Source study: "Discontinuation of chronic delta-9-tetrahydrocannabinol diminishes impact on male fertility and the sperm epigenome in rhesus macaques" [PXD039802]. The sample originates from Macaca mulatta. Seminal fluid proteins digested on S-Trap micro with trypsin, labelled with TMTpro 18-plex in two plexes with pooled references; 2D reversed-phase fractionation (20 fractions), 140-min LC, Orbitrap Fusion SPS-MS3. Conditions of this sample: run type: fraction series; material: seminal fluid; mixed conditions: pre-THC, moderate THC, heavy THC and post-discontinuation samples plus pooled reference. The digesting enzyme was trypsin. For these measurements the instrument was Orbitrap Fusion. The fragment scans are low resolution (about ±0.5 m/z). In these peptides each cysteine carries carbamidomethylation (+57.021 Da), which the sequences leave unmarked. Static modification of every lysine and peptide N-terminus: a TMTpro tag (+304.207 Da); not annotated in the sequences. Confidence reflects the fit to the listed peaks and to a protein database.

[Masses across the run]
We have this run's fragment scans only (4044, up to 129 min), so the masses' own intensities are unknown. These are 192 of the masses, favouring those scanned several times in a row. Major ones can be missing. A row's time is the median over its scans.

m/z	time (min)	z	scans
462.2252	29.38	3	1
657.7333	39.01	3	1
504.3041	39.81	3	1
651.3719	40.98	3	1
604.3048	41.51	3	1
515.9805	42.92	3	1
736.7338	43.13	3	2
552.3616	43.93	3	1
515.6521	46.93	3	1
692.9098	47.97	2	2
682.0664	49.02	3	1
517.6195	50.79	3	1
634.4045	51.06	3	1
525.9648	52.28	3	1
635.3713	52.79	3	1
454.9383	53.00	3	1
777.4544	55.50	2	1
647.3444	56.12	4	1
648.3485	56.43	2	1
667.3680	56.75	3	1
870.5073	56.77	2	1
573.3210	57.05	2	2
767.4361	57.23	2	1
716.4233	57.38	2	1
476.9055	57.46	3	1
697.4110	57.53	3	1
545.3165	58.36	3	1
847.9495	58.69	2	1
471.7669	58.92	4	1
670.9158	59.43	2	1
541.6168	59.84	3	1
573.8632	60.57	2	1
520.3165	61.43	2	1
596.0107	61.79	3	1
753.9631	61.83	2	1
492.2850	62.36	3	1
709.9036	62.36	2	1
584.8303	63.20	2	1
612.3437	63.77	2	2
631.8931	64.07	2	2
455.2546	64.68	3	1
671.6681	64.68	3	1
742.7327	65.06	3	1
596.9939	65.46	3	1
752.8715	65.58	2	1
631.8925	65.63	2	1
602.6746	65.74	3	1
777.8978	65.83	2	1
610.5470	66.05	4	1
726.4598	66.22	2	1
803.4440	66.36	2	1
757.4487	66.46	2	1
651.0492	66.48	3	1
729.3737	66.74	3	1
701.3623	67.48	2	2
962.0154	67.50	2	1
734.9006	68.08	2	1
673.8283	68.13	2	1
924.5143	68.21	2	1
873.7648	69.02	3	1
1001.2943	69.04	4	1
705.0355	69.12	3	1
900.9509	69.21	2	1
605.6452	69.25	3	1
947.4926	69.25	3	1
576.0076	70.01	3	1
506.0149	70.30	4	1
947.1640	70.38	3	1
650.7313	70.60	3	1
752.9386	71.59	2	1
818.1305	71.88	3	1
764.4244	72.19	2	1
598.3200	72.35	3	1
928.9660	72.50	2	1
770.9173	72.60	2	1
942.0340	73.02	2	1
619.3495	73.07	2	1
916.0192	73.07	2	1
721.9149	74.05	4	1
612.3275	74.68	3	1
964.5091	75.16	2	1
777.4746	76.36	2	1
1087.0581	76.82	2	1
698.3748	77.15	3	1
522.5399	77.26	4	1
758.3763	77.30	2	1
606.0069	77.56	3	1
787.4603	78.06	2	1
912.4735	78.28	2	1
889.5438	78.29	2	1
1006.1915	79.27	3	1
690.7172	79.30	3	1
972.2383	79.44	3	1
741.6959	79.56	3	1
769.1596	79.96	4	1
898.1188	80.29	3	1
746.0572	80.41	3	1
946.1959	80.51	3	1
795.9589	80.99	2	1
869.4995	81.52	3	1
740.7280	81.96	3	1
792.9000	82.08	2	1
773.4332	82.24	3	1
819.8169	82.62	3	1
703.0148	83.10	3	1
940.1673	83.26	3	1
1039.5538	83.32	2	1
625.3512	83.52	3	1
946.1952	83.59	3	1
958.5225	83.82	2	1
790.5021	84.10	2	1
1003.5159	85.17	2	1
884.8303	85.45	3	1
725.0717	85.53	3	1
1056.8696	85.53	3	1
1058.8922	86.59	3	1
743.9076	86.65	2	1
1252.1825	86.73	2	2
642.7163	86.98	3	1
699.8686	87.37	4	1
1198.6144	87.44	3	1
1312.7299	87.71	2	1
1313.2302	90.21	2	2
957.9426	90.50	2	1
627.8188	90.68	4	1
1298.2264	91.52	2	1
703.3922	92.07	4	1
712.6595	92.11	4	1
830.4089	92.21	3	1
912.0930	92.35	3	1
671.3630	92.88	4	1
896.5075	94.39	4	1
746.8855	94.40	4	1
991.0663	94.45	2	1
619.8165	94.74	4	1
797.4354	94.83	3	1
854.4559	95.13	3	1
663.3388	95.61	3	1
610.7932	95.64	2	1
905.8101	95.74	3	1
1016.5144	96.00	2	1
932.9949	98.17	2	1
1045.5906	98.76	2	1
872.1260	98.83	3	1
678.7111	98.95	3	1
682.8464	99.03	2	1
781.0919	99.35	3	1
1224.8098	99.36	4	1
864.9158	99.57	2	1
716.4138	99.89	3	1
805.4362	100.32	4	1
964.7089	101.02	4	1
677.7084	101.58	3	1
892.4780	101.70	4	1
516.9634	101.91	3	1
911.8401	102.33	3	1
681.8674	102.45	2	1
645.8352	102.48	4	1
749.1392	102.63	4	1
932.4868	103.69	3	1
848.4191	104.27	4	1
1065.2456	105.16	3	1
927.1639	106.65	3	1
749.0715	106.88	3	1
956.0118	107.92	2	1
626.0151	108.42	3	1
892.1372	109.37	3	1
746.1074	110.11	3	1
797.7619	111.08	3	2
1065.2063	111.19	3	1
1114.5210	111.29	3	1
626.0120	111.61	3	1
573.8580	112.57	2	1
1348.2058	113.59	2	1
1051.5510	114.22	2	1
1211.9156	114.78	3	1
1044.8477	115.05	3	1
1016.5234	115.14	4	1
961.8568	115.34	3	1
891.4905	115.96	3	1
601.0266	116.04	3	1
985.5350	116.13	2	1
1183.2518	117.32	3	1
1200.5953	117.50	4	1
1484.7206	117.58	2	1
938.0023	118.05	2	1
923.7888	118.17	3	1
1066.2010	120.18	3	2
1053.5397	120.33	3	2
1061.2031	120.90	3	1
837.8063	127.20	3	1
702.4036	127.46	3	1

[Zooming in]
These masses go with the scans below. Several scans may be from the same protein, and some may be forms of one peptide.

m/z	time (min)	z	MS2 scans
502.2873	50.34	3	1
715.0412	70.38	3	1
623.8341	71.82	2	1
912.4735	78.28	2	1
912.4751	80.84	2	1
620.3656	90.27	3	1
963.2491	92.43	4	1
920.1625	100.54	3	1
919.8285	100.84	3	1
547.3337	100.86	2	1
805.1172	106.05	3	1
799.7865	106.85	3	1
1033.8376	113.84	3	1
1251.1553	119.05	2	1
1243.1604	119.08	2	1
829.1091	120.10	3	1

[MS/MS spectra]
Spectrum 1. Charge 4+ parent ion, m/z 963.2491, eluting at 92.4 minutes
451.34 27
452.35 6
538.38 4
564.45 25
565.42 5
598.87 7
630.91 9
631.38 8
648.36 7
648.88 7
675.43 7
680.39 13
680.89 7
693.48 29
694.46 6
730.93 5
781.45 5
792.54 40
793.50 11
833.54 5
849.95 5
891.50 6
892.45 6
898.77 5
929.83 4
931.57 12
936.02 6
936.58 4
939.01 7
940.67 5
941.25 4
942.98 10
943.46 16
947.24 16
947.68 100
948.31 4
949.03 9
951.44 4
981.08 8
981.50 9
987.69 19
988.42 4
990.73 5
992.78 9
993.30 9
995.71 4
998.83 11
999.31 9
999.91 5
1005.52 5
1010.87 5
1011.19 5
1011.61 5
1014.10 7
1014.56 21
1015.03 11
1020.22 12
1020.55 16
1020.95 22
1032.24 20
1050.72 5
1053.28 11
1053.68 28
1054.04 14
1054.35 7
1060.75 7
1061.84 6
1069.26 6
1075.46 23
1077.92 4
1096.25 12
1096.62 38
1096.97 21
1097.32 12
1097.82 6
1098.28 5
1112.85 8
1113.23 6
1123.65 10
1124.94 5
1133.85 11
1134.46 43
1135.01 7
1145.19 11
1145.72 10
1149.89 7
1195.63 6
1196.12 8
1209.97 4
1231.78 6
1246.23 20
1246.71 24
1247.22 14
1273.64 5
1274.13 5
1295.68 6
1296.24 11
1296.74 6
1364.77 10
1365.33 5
Fragment assignments: 451.34: y1, 452.35: y1 13C, 564.45: y2, 565.42: y2 13C, 630.91: b8++, 648.36: b3, 675.43: y3-H2O, 680.39: b9++, 693.48: y3, 694.46: y3 13C, 792.54: y4, 793.50: y4 13C, 891.50: y5, 947.68: b21-H2O+++, 992.78: y6, 1015.03: y14++, 1054.04: b15-H2O++, 1096.62: y15++, 1123.65: b7, 1145.19: y16++, 1195.63: y17++, 1246.23: y18++, 1295.68: y19++
Likeliest peptide: VPM(+15.99)M(+15.99)SLQHVTTPYFRDEELSCTVVELK
Certainty: secure, 99%

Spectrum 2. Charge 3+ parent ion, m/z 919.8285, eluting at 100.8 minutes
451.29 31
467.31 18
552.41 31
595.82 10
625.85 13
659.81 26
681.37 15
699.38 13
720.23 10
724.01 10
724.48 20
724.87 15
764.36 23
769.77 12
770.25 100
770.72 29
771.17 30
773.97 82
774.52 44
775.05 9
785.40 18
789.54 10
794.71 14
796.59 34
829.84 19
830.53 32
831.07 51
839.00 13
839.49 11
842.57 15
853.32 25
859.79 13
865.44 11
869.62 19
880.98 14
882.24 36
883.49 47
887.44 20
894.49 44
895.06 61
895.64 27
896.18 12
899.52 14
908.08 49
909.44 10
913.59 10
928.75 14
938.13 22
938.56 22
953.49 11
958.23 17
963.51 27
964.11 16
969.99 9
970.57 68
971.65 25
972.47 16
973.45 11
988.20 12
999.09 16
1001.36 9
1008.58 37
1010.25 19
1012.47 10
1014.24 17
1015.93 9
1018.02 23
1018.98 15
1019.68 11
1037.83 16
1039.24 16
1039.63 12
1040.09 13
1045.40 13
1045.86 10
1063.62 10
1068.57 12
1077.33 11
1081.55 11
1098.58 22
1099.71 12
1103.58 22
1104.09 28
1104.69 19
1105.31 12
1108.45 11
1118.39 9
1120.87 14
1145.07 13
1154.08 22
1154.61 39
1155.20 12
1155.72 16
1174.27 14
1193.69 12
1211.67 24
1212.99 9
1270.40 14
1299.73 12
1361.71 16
Fragment assignments: 451.29: y1, 552.41: y2, 659.81: b9++, 681.37: y3, 724.48: b10++, 773.97: b11++, 789.54: b4, 796.59: y4, 830.53: b12++, 865.44: y5-H2O, 883.49: y5, 894.49: b13++, 928.75: y14++, 938.13: b14++, 953.49: y6-NH3, 970.57: y6, 971.65: y6 13C, 1039.24: b16++, 1081.55: y7-NH3, 1098.58: y7, 1099.71: y7 13C, 1103.58: b17++, 1154.08: b18++, 1193.69: y8-H2O, 1211.67: y8
Likeliest peptide: YALHIGMVEEVLQSSDETK
Certainty: secure, 99%

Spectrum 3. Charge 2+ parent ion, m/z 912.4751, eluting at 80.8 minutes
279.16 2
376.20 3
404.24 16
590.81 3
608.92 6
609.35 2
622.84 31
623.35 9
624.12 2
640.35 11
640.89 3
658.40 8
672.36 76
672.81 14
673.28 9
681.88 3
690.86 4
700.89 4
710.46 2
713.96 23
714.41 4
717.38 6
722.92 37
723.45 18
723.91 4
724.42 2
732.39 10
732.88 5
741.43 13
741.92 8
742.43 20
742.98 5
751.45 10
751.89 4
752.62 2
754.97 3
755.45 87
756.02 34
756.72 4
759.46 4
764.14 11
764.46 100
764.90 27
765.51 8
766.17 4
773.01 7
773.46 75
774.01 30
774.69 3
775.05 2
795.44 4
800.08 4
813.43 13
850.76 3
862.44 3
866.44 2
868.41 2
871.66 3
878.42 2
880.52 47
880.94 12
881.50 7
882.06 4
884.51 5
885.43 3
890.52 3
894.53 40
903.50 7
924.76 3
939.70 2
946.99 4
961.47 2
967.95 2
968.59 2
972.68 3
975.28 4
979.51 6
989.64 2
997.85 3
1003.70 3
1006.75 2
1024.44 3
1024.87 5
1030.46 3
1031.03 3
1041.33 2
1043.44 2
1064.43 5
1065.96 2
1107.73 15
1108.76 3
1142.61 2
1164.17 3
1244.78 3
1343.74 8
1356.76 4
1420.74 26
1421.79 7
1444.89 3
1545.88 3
Fragment assignments: 279.16: y2, 376.20: a1, 404.24: b1, 622.84: b8++, 672.36: b9++, 713.96: b10-H2O++, 717.38: y6, 722.92: b10++, 751.45: a4, 773.46: b11++, 866.44: b5, 979.51: b6, 1107.73: b7, 1108.76: b7 13C, 1244.78: b8, 1343.74: b9, 1420.74: y12, 1421.79: y12 13C, 1444.89: b10, 1545.88: b11
Likeliest peptide: VPMM(+15.99)SLQHVTTPY
Certainty: uncertain, 55%
Next best: VPM(+15.99)MSLQHVTTPY - uncertain, 45%
Localization is not certain.

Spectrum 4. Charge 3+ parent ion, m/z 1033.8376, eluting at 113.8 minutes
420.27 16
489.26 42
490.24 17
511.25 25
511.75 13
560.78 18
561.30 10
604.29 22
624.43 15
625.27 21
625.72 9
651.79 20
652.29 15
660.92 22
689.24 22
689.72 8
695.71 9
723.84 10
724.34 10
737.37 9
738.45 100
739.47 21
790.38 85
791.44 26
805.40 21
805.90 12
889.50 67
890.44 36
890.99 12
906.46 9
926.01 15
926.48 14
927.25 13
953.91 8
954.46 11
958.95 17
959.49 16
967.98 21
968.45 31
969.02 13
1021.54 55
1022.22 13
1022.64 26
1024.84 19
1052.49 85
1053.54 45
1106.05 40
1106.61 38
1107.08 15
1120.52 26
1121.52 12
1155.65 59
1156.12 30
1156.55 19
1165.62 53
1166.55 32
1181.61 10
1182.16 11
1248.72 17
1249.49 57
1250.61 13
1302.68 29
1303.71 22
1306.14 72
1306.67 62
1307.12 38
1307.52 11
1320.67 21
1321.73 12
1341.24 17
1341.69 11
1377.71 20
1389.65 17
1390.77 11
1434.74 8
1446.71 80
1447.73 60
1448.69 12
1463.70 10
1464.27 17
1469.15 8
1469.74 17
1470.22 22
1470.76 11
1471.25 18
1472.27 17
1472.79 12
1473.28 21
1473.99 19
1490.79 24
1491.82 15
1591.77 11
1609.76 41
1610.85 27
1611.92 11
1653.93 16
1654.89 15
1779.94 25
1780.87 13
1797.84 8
Fragment assignments: 420.27: b1, 489.26: y3, 490.24: y3 13C, 604.29: y4, 624.43: b3, 660.92: y16+++ or b10++, 723.84: y11++, 738.45: b4, 739.47: b4 13C, 790.38: y5, 791.44: y5 13C, 805.40: y12++, 889.50: y6, 906.46: b6, 926.01: y15++, 958.95: b16-H2O++, 968.45: b16++, 1021.54: b7, 1024.84: b17++, 1052.49: y7, 1053.54: y7 13C, 1106.05: b18++, 1120.52: b8, 1121.52: b8 13C, 1155.65: b19++, 1165.62: y8, 1166.55: y8 13C, 1181.61: y20++, 1248.72: b20++, 1249.49: b9, 1250.61: b9 13C, 1302.68: y9, 1303.71: y9 13C, 1306.14: b21++, 1320.67: b10, 1321.73: b10 13C, 1377.71: b11, 1389.65: y10, 1390.77: y10 13C, 1446.71: y11, 1447.73: y11 13C, 1472.79: b12-H2O, 1490.79: b12, 1491.82: b12 13C, 1591.77: y12-H2O, 1609.76: y12, 1610.85: y12 13C, 1653.93: b13, 1654.89: b13 13C, 1779.94: y14, 1780.87: y14 13C, 1797.84: b15
Likeliest peptide: DGFNPADVEAGLYGSHLYVWDWQR
Certainty: secure, 99%

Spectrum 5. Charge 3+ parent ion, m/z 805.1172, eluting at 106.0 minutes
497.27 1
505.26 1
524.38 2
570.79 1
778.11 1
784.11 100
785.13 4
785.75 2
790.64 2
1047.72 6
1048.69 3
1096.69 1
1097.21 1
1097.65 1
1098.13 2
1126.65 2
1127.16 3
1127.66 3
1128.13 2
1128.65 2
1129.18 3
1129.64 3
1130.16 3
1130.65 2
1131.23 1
Fragment assignments: 1047.72: y6, 1048.69: y6 13C
Likeliest peptide: M(+15.99)EEVEAMLLPETLKR
Certainty: outside chance, 30%
Next best: MEEVEAM(+15.99)LLPETLKR - outside chance, 25%
Localization is not certain.

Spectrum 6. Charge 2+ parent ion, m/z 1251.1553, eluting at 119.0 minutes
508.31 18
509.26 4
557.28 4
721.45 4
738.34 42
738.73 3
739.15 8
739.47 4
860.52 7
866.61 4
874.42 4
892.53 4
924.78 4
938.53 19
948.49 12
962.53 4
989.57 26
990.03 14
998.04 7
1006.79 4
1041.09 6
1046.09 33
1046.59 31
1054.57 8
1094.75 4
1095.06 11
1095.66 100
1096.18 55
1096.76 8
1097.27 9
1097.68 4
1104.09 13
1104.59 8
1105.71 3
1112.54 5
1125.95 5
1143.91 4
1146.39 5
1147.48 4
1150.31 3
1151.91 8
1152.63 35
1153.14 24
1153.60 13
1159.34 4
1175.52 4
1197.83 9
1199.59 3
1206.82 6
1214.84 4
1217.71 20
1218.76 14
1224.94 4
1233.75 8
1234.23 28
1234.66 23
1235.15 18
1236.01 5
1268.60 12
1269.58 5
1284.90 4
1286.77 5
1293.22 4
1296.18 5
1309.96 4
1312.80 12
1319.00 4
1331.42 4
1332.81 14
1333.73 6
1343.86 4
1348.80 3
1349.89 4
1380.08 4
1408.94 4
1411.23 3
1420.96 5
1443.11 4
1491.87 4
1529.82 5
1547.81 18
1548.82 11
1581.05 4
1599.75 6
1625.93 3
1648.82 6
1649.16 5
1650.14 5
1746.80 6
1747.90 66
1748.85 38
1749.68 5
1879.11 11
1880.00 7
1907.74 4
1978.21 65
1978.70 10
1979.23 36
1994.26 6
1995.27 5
Fragment assignments: 508.31: y4, 509.26: y4 13C, 860.52: b5, 989.57: b6, 1104.59: b7, 1105.71: b7 13C, 1217.71: b8, 1218.76: b8 13C, 1332.81: b9, 1333.73: b9 13C, 1529.82: b11-H2O, 1547.81: b11, 1548.82: b11 13C, 1648.82: b12, 1747.90: b13, 1748.85: b13 13C
Likeliest peptide: ITDLIEDLDSQTVM(+15.99)VLVNY
Certainty: secure, 99%

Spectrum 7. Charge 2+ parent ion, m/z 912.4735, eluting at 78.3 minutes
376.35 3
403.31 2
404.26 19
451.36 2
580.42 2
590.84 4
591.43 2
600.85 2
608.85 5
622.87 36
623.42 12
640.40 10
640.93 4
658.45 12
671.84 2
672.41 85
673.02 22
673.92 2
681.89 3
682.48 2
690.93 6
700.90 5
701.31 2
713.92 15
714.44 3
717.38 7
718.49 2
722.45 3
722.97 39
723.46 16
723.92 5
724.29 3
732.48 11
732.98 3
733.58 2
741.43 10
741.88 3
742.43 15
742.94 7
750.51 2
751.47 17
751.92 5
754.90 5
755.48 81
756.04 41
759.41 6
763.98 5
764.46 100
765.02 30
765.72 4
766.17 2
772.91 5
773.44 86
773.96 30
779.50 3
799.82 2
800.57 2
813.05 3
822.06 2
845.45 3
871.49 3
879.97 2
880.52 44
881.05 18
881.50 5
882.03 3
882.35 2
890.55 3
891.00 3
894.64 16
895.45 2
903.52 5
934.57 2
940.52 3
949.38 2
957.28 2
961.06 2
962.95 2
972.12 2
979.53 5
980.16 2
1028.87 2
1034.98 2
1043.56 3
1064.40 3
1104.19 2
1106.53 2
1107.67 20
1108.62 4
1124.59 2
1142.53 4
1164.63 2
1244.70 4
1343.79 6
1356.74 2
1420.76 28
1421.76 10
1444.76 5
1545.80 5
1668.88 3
Fragment assignments: 376.35: a1, 404.26: b1, 580.42: y5, 622.87: b8++, 672.41: b9++, 717.38: y6, 718.49: y6 13C, 722.97: b10++, 751.47: a4, 773.44: b11++, 779.50: b4, 845.45: y7, 940.52: y8-H2O, 979.53: b6, 1107.67: b7, 1108.62: b7 13C, 1244.70: b8, 1343.79: b9, 1420.76: y12, 1421.76: y12 13C, 1444.76: b10, 1545.80: b11
Likeliest peptide: VPMM(+15.99)SLQHVTTPY
Certainty: uncertain, 60%
Next best: VPM(+15.99)MSLQHVTTPY - uncertain, 40%
Localization is not certain.

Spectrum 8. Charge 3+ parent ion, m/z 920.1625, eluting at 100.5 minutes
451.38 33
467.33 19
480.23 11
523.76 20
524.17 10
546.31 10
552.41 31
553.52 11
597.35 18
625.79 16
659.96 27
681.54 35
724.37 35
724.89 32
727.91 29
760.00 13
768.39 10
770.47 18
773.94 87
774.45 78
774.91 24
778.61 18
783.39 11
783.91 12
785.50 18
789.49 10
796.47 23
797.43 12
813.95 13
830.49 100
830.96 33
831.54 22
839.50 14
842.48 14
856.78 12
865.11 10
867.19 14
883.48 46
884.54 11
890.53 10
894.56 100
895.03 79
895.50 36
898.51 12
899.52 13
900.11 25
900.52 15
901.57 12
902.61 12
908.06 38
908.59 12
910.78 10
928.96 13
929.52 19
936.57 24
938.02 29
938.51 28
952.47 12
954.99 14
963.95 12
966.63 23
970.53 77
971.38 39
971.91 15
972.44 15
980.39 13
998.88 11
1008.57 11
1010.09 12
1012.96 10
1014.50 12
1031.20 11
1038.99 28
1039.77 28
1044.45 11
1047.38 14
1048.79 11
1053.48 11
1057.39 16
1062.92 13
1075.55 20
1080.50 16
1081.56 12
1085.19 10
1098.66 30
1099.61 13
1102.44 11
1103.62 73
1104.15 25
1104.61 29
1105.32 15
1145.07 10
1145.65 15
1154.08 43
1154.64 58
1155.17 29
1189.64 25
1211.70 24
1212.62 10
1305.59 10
Fragment assignments: 451.38: y1, 552.41: y2, 553.52: y2 13C, 659.96: b9++, 681.54: y3, 724.37: b10++, 773.94: b11++, 789.49: b4, 796.47: y4, 797.43: y4 13C, 830.49: b12++, 883.48: y5, 894.56: b13++, 900.11: y13++, 938.02: b14++, 970.53: y6, 971.38: y6 13C, 1038.99: b16++, 1053.48: y16++, 1098.66: y7, 1099.61: y7 13C, 1103.62: b17++, 1154.08: b18++, 1189.64: b8, 1211.70: y8, 1212.62: y8 13C
Likeliest peptide: YALHIGMVEEVLQSSDETK at M+1
Certainty: secure, 99%

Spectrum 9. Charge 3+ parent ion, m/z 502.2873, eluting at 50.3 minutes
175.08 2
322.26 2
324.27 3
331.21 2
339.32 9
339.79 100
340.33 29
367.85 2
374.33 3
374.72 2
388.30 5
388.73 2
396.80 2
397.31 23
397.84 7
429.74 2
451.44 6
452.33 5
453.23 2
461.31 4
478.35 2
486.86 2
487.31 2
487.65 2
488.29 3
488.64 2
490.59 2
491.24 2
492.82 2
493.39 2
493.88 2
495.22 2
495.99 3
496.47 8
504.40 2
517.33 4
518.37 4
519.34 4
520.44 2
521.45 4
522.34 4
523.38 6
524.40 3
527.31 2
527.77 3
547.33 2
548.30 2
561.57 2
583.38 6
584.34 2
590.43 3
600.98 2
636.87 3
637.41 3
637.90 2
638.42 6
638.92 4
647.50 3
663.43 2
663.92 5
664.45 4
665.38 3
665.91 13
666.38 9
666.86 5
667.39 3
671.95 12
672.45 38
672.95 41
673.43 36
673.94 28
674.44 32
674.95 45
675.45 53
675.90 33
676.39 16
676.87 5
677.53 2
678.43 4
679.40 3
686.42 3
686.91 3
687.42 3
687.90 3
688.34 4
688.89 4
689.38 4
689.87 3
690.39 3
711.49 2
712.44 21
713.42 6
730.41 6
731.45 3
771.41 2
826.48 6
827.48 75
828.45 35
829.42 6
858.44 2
Fragment assignments: 339.79: y3++, 397.31: y4++, 583.38: b2, 584.34: b2 13C, 665.91: b6++, 678.43: y3, 712.44: b3, 713.42: b3 13C, 827.48: b4, 828.45: b4 13C
Likeliest peptide: FMEDAKR
Certainty: probable, 95%

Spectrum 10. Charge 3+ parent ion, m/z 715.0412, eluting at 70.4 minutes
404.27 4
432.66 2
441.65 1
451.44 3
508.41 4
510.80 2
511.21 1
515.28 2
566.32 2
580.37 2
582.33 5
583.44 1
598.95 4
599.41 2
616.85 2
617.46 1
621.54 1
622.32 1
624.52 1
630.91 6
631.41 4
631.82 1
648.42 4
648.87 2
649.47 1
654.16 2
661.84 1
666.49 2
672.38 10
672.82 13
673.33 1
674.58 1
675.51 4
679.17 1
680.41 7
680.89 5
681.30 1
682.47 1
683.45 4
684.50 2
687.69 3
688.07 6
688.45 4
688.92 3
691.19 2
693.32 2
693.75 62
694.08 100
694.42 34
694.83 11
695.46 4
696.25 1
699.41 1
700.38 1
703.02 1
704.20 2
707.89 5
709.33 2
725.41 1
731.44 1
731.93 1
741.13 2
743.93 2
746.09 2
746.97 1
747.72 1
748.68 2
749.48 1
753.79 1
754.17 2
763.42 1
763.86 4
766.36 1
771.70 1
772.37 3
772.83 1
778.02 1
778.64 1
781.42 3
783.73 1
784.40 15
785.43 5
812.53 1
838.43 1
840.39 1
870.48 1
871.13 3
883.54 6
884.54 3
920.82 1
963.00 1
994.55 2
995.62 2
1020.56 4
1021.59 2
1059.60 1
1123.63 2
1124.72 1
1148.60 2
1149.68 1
Compared with scan 1, the neutral mass is about 1706.87 Da lighter. Shared peaks include that scan's b3, b7, b8++ and b9++.
Fragment assignments: 404.27: b1, 510.80: y8++, 582.33: y4, 583.44: y4 13C, 630.91: b8++, 648.42: b3, 680.41: b9++, 683.45: y5, 684.50: y5 13C, 781.42: b11++, 784.40: y6, 785.43: y6 13C, 883.54: y7, 884.54: y7 13C, 1020.56: y8, 1021.59: y8 13C, 1123.63: b7, 1124.72: b7 13C
Likeliest peptide: VPM(+15.99)M(+15.99)SLQHVTTPYFR
Certainty: probable, 90%

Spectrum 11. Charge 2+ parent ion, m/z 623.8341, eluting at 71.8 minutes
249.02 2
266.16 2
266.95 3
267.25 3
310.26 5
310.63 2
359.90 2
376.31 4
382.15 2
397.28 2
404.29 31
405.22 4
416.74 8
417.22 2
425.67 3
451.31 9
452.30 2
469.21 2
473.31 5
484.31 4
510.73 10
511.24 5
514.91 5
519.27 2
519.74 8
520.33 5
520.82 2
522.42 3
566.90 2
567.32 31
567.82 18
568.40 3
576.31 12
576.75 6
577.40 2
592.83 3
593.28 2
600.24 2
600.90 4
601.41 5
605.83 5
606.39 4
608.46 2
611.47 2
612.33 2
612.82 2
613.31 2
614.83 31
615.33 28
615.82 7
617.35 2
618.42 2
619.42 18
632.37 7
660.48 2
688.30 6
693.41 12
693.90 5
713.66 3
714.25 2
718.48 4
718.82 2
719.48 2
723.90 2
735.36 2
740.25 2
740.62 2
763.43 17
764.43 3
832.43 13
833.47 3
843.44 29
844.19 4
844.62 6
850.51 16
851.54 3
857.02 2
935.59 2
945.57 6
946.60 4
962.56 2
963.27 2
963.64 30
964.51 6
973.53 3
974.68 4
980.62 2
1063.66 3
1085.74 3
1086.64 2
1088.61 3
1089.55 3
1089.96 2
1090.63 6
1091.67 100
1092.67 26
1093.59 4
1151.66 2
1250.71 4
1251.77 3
Fragment assignments: 376.31: a1, 397.28: y3, 404.29: b1, 405.22: b1 13C, 473.31: a2, 484.31: y4, 614.83: parent-H2O++, 615.33: y5, 632.37: b3, 763.43: b4, 764.43: b4 13C, 832.43: b5-H2O, 833.47: b5-H2O 13C, 843.44: y7, 850.51: b5, 851.54: b5 13C, 945.57: b6-H2O, 946.60: b6-H2O 13C, 963.64: b6, 964.51: b6 13C, 1063.66: a7, 1091.67: b7, 1092.67: b7 13C
Likeliest peptide: VPMMSLQH
Certainty: secure, 99%

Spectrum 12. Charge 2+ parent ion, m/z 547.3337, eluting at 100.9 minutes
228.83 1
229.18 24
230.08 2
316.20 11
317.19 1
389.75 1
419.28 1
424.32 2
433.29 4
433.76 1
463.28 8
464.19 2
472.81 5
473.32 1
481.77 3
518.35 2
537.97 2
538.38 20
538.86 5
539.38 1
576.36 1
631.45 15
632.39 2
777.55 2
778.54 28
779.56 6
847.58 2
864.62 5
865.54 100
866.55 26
Fragment assignments: 229.18: y2, 316.20: y3, 463.28: y4, 464.19: y4 13C, 538.38: parent-H2O++, 631.45: b3, 632.39: b3 13C, 778.54: b4, 779.56: b4 13C, 865.54: b5, 866.55: b5 13C
Likeliest peptide: NVIFSPL
Certainty: secure, 99%

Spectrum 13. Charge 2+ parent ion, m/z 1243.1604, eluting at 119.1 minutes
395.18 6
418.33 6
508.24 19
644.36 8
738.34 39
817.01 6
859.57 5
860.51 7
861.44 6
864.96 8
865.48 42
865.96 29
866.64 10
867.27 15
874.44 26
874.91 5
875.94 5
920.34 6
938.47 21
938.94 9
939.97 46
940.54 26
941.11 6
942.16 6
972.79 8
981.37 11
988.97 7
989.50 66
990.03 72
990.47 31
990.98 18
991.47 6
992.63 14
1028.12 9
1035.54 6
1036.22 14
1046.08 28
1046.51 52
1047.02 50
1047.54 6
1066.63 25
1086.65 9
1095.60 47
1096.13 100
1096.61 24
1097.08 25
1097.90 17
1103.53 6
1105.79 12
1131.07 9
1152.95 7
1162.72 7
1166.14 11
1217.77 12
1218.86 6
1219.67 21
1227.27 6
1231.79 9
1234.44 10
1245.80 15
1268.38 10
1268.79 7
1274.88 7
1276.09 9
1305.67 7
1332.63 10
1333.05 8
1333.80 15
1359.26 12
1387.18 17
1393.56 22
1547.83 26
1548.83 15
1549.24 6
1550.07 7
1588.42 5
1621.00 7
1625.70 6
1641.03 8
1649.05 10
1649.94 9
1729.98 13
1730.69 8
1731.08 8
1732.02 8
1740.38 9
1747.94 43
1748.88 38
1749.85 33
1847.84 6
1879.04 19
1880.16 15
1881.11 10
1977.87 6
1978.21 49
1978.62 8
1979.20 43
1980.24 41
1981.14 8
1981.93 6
Compared with scan 6, the neutral mass is about 15.99 Da lighter. Recurring here: scan 6's b5, b6, b8, b9, b11, b12, b13 and y4.
Fragment assignments: 395.18: y3, 418.33: b1, 508.24: y4, 738.34: y6, 860.51: b5, 938.47: y8, 989.50: b6, 1066.63: y9, 1086.65: b7-H2O, 1217.77: b8, 1218.86: b8 13C, 1234.44: parent-H2O++, 1268.38: y11, 1332.63: b9, 1547.83: b11, 1548.83: b11 13C, 1621.00: a12, 1625.70: y14, 1649.05: b12, 1649.94: b12 13C, 1729.98: b13-H2O, 1747.94: b13, 1748.88: b13 13C, 1879.04: b14, 1880.16: b14 13C, 1978.21: b15
Likeliest peptide: ITDLIEDLDSQTVMVLVNY
Certainty: secure, 99%

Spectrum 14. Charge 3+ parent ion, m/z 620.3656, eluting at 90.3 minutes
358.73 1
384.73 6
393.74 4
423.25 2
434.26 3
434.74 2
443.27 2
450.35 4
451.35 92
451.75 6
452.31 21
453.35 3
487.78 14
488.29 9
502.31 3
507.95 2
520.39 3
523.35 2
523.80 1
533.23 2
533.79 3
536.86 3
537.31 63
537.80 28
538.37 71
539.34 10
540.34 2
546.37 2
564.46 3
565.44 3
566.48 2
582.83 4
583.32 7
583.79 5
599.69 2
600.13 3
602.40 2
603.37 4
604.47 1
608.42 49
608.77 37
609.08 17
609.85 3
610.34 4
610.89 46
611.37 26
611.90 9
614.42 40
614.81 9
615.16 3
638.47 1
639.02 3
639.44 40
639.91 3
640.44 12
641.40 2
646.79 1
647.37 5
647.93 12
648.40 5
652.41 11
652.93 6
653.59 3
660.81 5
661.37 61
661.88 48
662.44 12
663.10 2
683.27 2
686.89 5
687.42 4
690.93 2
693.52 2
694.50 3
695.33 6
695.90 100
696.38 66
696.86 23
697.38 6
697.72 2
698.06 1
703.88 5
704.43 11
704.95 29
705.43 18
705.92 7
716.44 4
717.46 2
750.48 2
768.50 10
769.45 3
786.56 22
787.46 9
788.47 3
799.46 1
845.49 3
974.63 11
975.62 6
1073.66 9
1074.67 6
Fragment assignments: 451.35: y1, 487.78: b6++, 520.39: y2-H2O, 537.31: b7++, 538.37: y2, 539.34: y2 13C, 603.37: b3, 604.47: b3 13C, 610.89: b8++, 614.42: parent-H2O+++, 639.44: y3, 652.41: b9-H2O++, 661.37: b9++, 695.90: b10-H2O++, 704.95: b10++ or y10-H2O++, 716.44: b4, 717.46: b4 13C, 768.50: y4-H2O, 786.56: y4, 787.46: y4 13C, 845.49: b5, 974.63: b6, 975.62: b6 13C, 1073.66: b7, 1074.67: b7 13C
Likeliest peptide: QLGIEEVFTSK
Certainty: secure, 99%

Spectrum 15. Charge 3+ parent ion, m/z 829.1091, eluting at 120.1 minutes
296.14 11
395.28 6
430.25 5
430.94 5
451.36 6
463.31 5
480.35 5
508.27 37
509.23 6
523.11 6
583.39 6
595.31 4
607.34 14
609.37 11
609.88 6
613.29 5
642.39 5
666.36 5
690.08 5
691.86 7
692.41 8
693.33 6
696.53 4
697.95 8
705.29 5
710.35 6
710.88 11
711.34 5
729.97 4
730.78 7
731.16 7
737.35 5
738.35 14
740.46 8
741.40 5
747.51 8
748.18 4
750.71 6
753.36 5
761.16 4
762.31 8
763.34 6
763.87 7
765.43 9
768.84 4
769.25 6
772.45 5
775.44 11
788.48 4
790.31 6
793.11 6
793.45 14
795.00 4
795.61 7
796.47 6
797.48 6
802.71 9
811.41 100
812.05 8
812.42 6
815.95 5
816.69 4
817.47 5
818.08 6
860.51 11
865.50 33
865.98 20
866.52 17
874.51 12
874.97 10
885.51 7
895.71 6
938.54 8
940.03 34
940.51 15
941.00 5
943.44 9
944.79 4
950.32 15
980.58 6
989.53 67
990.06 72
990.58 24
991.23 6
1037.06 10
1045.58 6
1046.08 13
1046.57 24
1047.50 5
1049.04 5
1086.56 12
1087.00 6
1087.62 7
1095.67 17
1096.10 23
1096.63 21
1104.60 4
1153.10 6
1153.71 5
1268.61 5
The same neutral mass as scan 13, at another charge. Recurring here: scan 13's b5, y3, y4, y6, y8 and y11.
Fragment assignments: 296.14: y2, 395.28: y3, 508.27: y4, 509.23: y4 13C, 607.34: y5, 609.37: b8++, 710.88: b10++, 738.35: y6, 747.51: b4, 765.43: b11-H2O++, 860.51: b5, 865.50: b13-H2O++, 874.51: b13++, 938.54: y8, 940.03: b14++, 989.53: b6 or b15++, 1037.06: b16-H2O++, 1046.08: b16++, 1086.56: b7-H2O or b17-H2O++, 1095.67: b17++, 1104.60: b7, 1268.61: y11
Likeliest peptide: ITDLIEDLDSQTVMVLVNY
Certainty: probable, 90%

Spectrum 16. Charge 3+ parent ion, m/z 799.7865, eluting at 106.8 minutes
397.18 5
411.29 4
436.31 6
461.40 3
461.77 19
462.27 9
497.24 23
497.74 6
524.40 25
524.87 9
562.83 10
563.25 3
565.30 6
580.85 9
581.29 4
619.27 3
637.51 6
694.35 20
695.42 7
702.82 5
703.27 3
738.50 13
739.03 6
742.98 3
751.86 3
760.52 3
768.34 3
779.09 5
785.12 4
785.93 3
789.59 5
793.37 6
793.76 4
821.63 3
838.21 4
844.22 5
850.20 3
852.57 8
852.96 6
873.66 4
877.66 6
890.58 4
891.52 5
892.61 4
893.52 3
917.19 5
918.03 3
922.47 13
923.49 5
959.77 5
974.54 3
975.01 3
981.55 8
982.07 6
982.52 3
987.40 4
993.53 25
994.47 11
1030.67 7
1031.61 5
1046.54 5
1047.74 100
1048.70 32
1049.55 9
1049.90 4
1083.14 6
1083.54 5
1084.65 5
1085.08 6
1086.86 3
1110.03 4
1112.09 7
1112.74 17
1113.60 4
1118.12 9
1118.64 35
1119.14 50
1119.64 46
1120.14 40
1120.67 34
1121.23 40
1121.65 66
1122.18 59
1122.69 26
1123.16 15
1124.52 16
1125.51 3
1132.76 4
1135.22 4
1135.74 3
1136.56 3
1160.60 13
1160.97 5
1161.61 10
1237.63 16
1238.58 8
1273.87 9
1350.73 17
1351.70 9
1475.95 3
Fragment assignments: 436.31: b1, 461.77: b5++, 497.24: b6++, 524.40: y6++, 562.83: b7++, 565.30: b2, 580.85: y7++, 637.51: y8++, 694.35: b3, 695.42: b3 13C, 738.50: y10++, 793.37: b4, 821.63: y4, 852.57: y12++, 917.19: y13++, 922.47: b5, 923.49: b5 13C, 981.55: y14++, 993.53: b6, 994.47: b6 13C, 1030.67: y6-NH3, 1031.61: y6-NH3 13C, 1047.74: y6, 1048.70: y6 13C, 1112.09: b14++, 1124.52: b7, 1125.51: b7 13C, 1237.63: b8, 1238.58: b8 13C, 1273.87: y8, 1350.73: b9, 1351.70: b9 13C, 1475.95: y10
Likeliest peptide: MEEVEAMLLPETLKR
Certainty: secure, 99%

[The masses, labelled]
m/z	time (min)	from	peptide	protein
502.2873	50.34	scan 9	FMEDAKR	Serpin domain-containing protein (A0A5K1UMZ5)
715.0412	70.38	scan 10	VPM(+15.99)M(+15.99)SLQHVTTPYFR	Serpin domain-containing protein (A0A5K1UMZ5)
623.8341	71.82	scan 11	VPMMSLQH	Serpin domain-containing protein (A0A5K1UMZ5)
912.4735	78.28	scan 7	VPMM(+15.99)SLQHVTTPY (site uncertain)	Serpin domain-containing protein (A0A5K1UMZ5)
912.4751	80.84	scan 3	VPMM(+15.99)SLQHVTTPY (site uncertain)	Serpin domain-containing protein (A0A5K1UMZ5)
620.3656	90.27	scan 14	QLGIEEVFTSK	a variant or close relative of Serpin domain-containing protein (A0A5K1UMZ5)
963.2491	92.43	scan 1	VPM(+15.99)M(+15.99)SLQHVTTPYFRDEELSCTVVELK	Serpin domain-containing protein (A0A5K1UMZ5)
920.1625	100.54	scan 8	YALHIGMVEEVLQSSDETK at M+1	ECHDC1
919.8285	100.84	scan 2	YALHIGMVEEVLQSSDETK	ECHDC1
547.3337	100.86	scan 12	NVIFSPL	Serpin domain-containing protein (A0A5K1UMZ5)
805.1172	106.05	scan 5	M(+15.99)EEVEAMLLPETLKR (only a guess)	Serpin domain-containing protein (A0A5K1UMZ5), if the peptide is right
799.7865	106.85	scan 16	MEEVEAMLLPETLKR	Serpin domain-containing protein (A0A5K1UMZ5)
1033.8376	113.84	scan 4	DGFNPADVEAGLYGSHLYVWDWQR	SELENBP1
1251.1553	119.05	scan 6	ITDLIEDLDSQTVM(+15.99)VLVNY	Serpin domain-containing protein (A0A5K1UMZ5)
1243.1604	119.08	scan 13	ITDLIEDLDSQTVMVLVNY	Serpin domain-containing protein (A0A5K1UMZ5)
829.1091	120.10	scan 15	ITDLIEDLDSQTVMVLVNY	Serpin domain-containing protein (A0A5K1UMZ5)

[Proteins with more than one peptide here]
- Scans 1, 3, 6, 7, 9, 10, 11, 12, 13, 14, 15 and 16: 9 peptides of Serpin domain-containing protein (EGK_18506, A0A5K1UMZ5) or of its close relatives. Scan 5 may belong here too.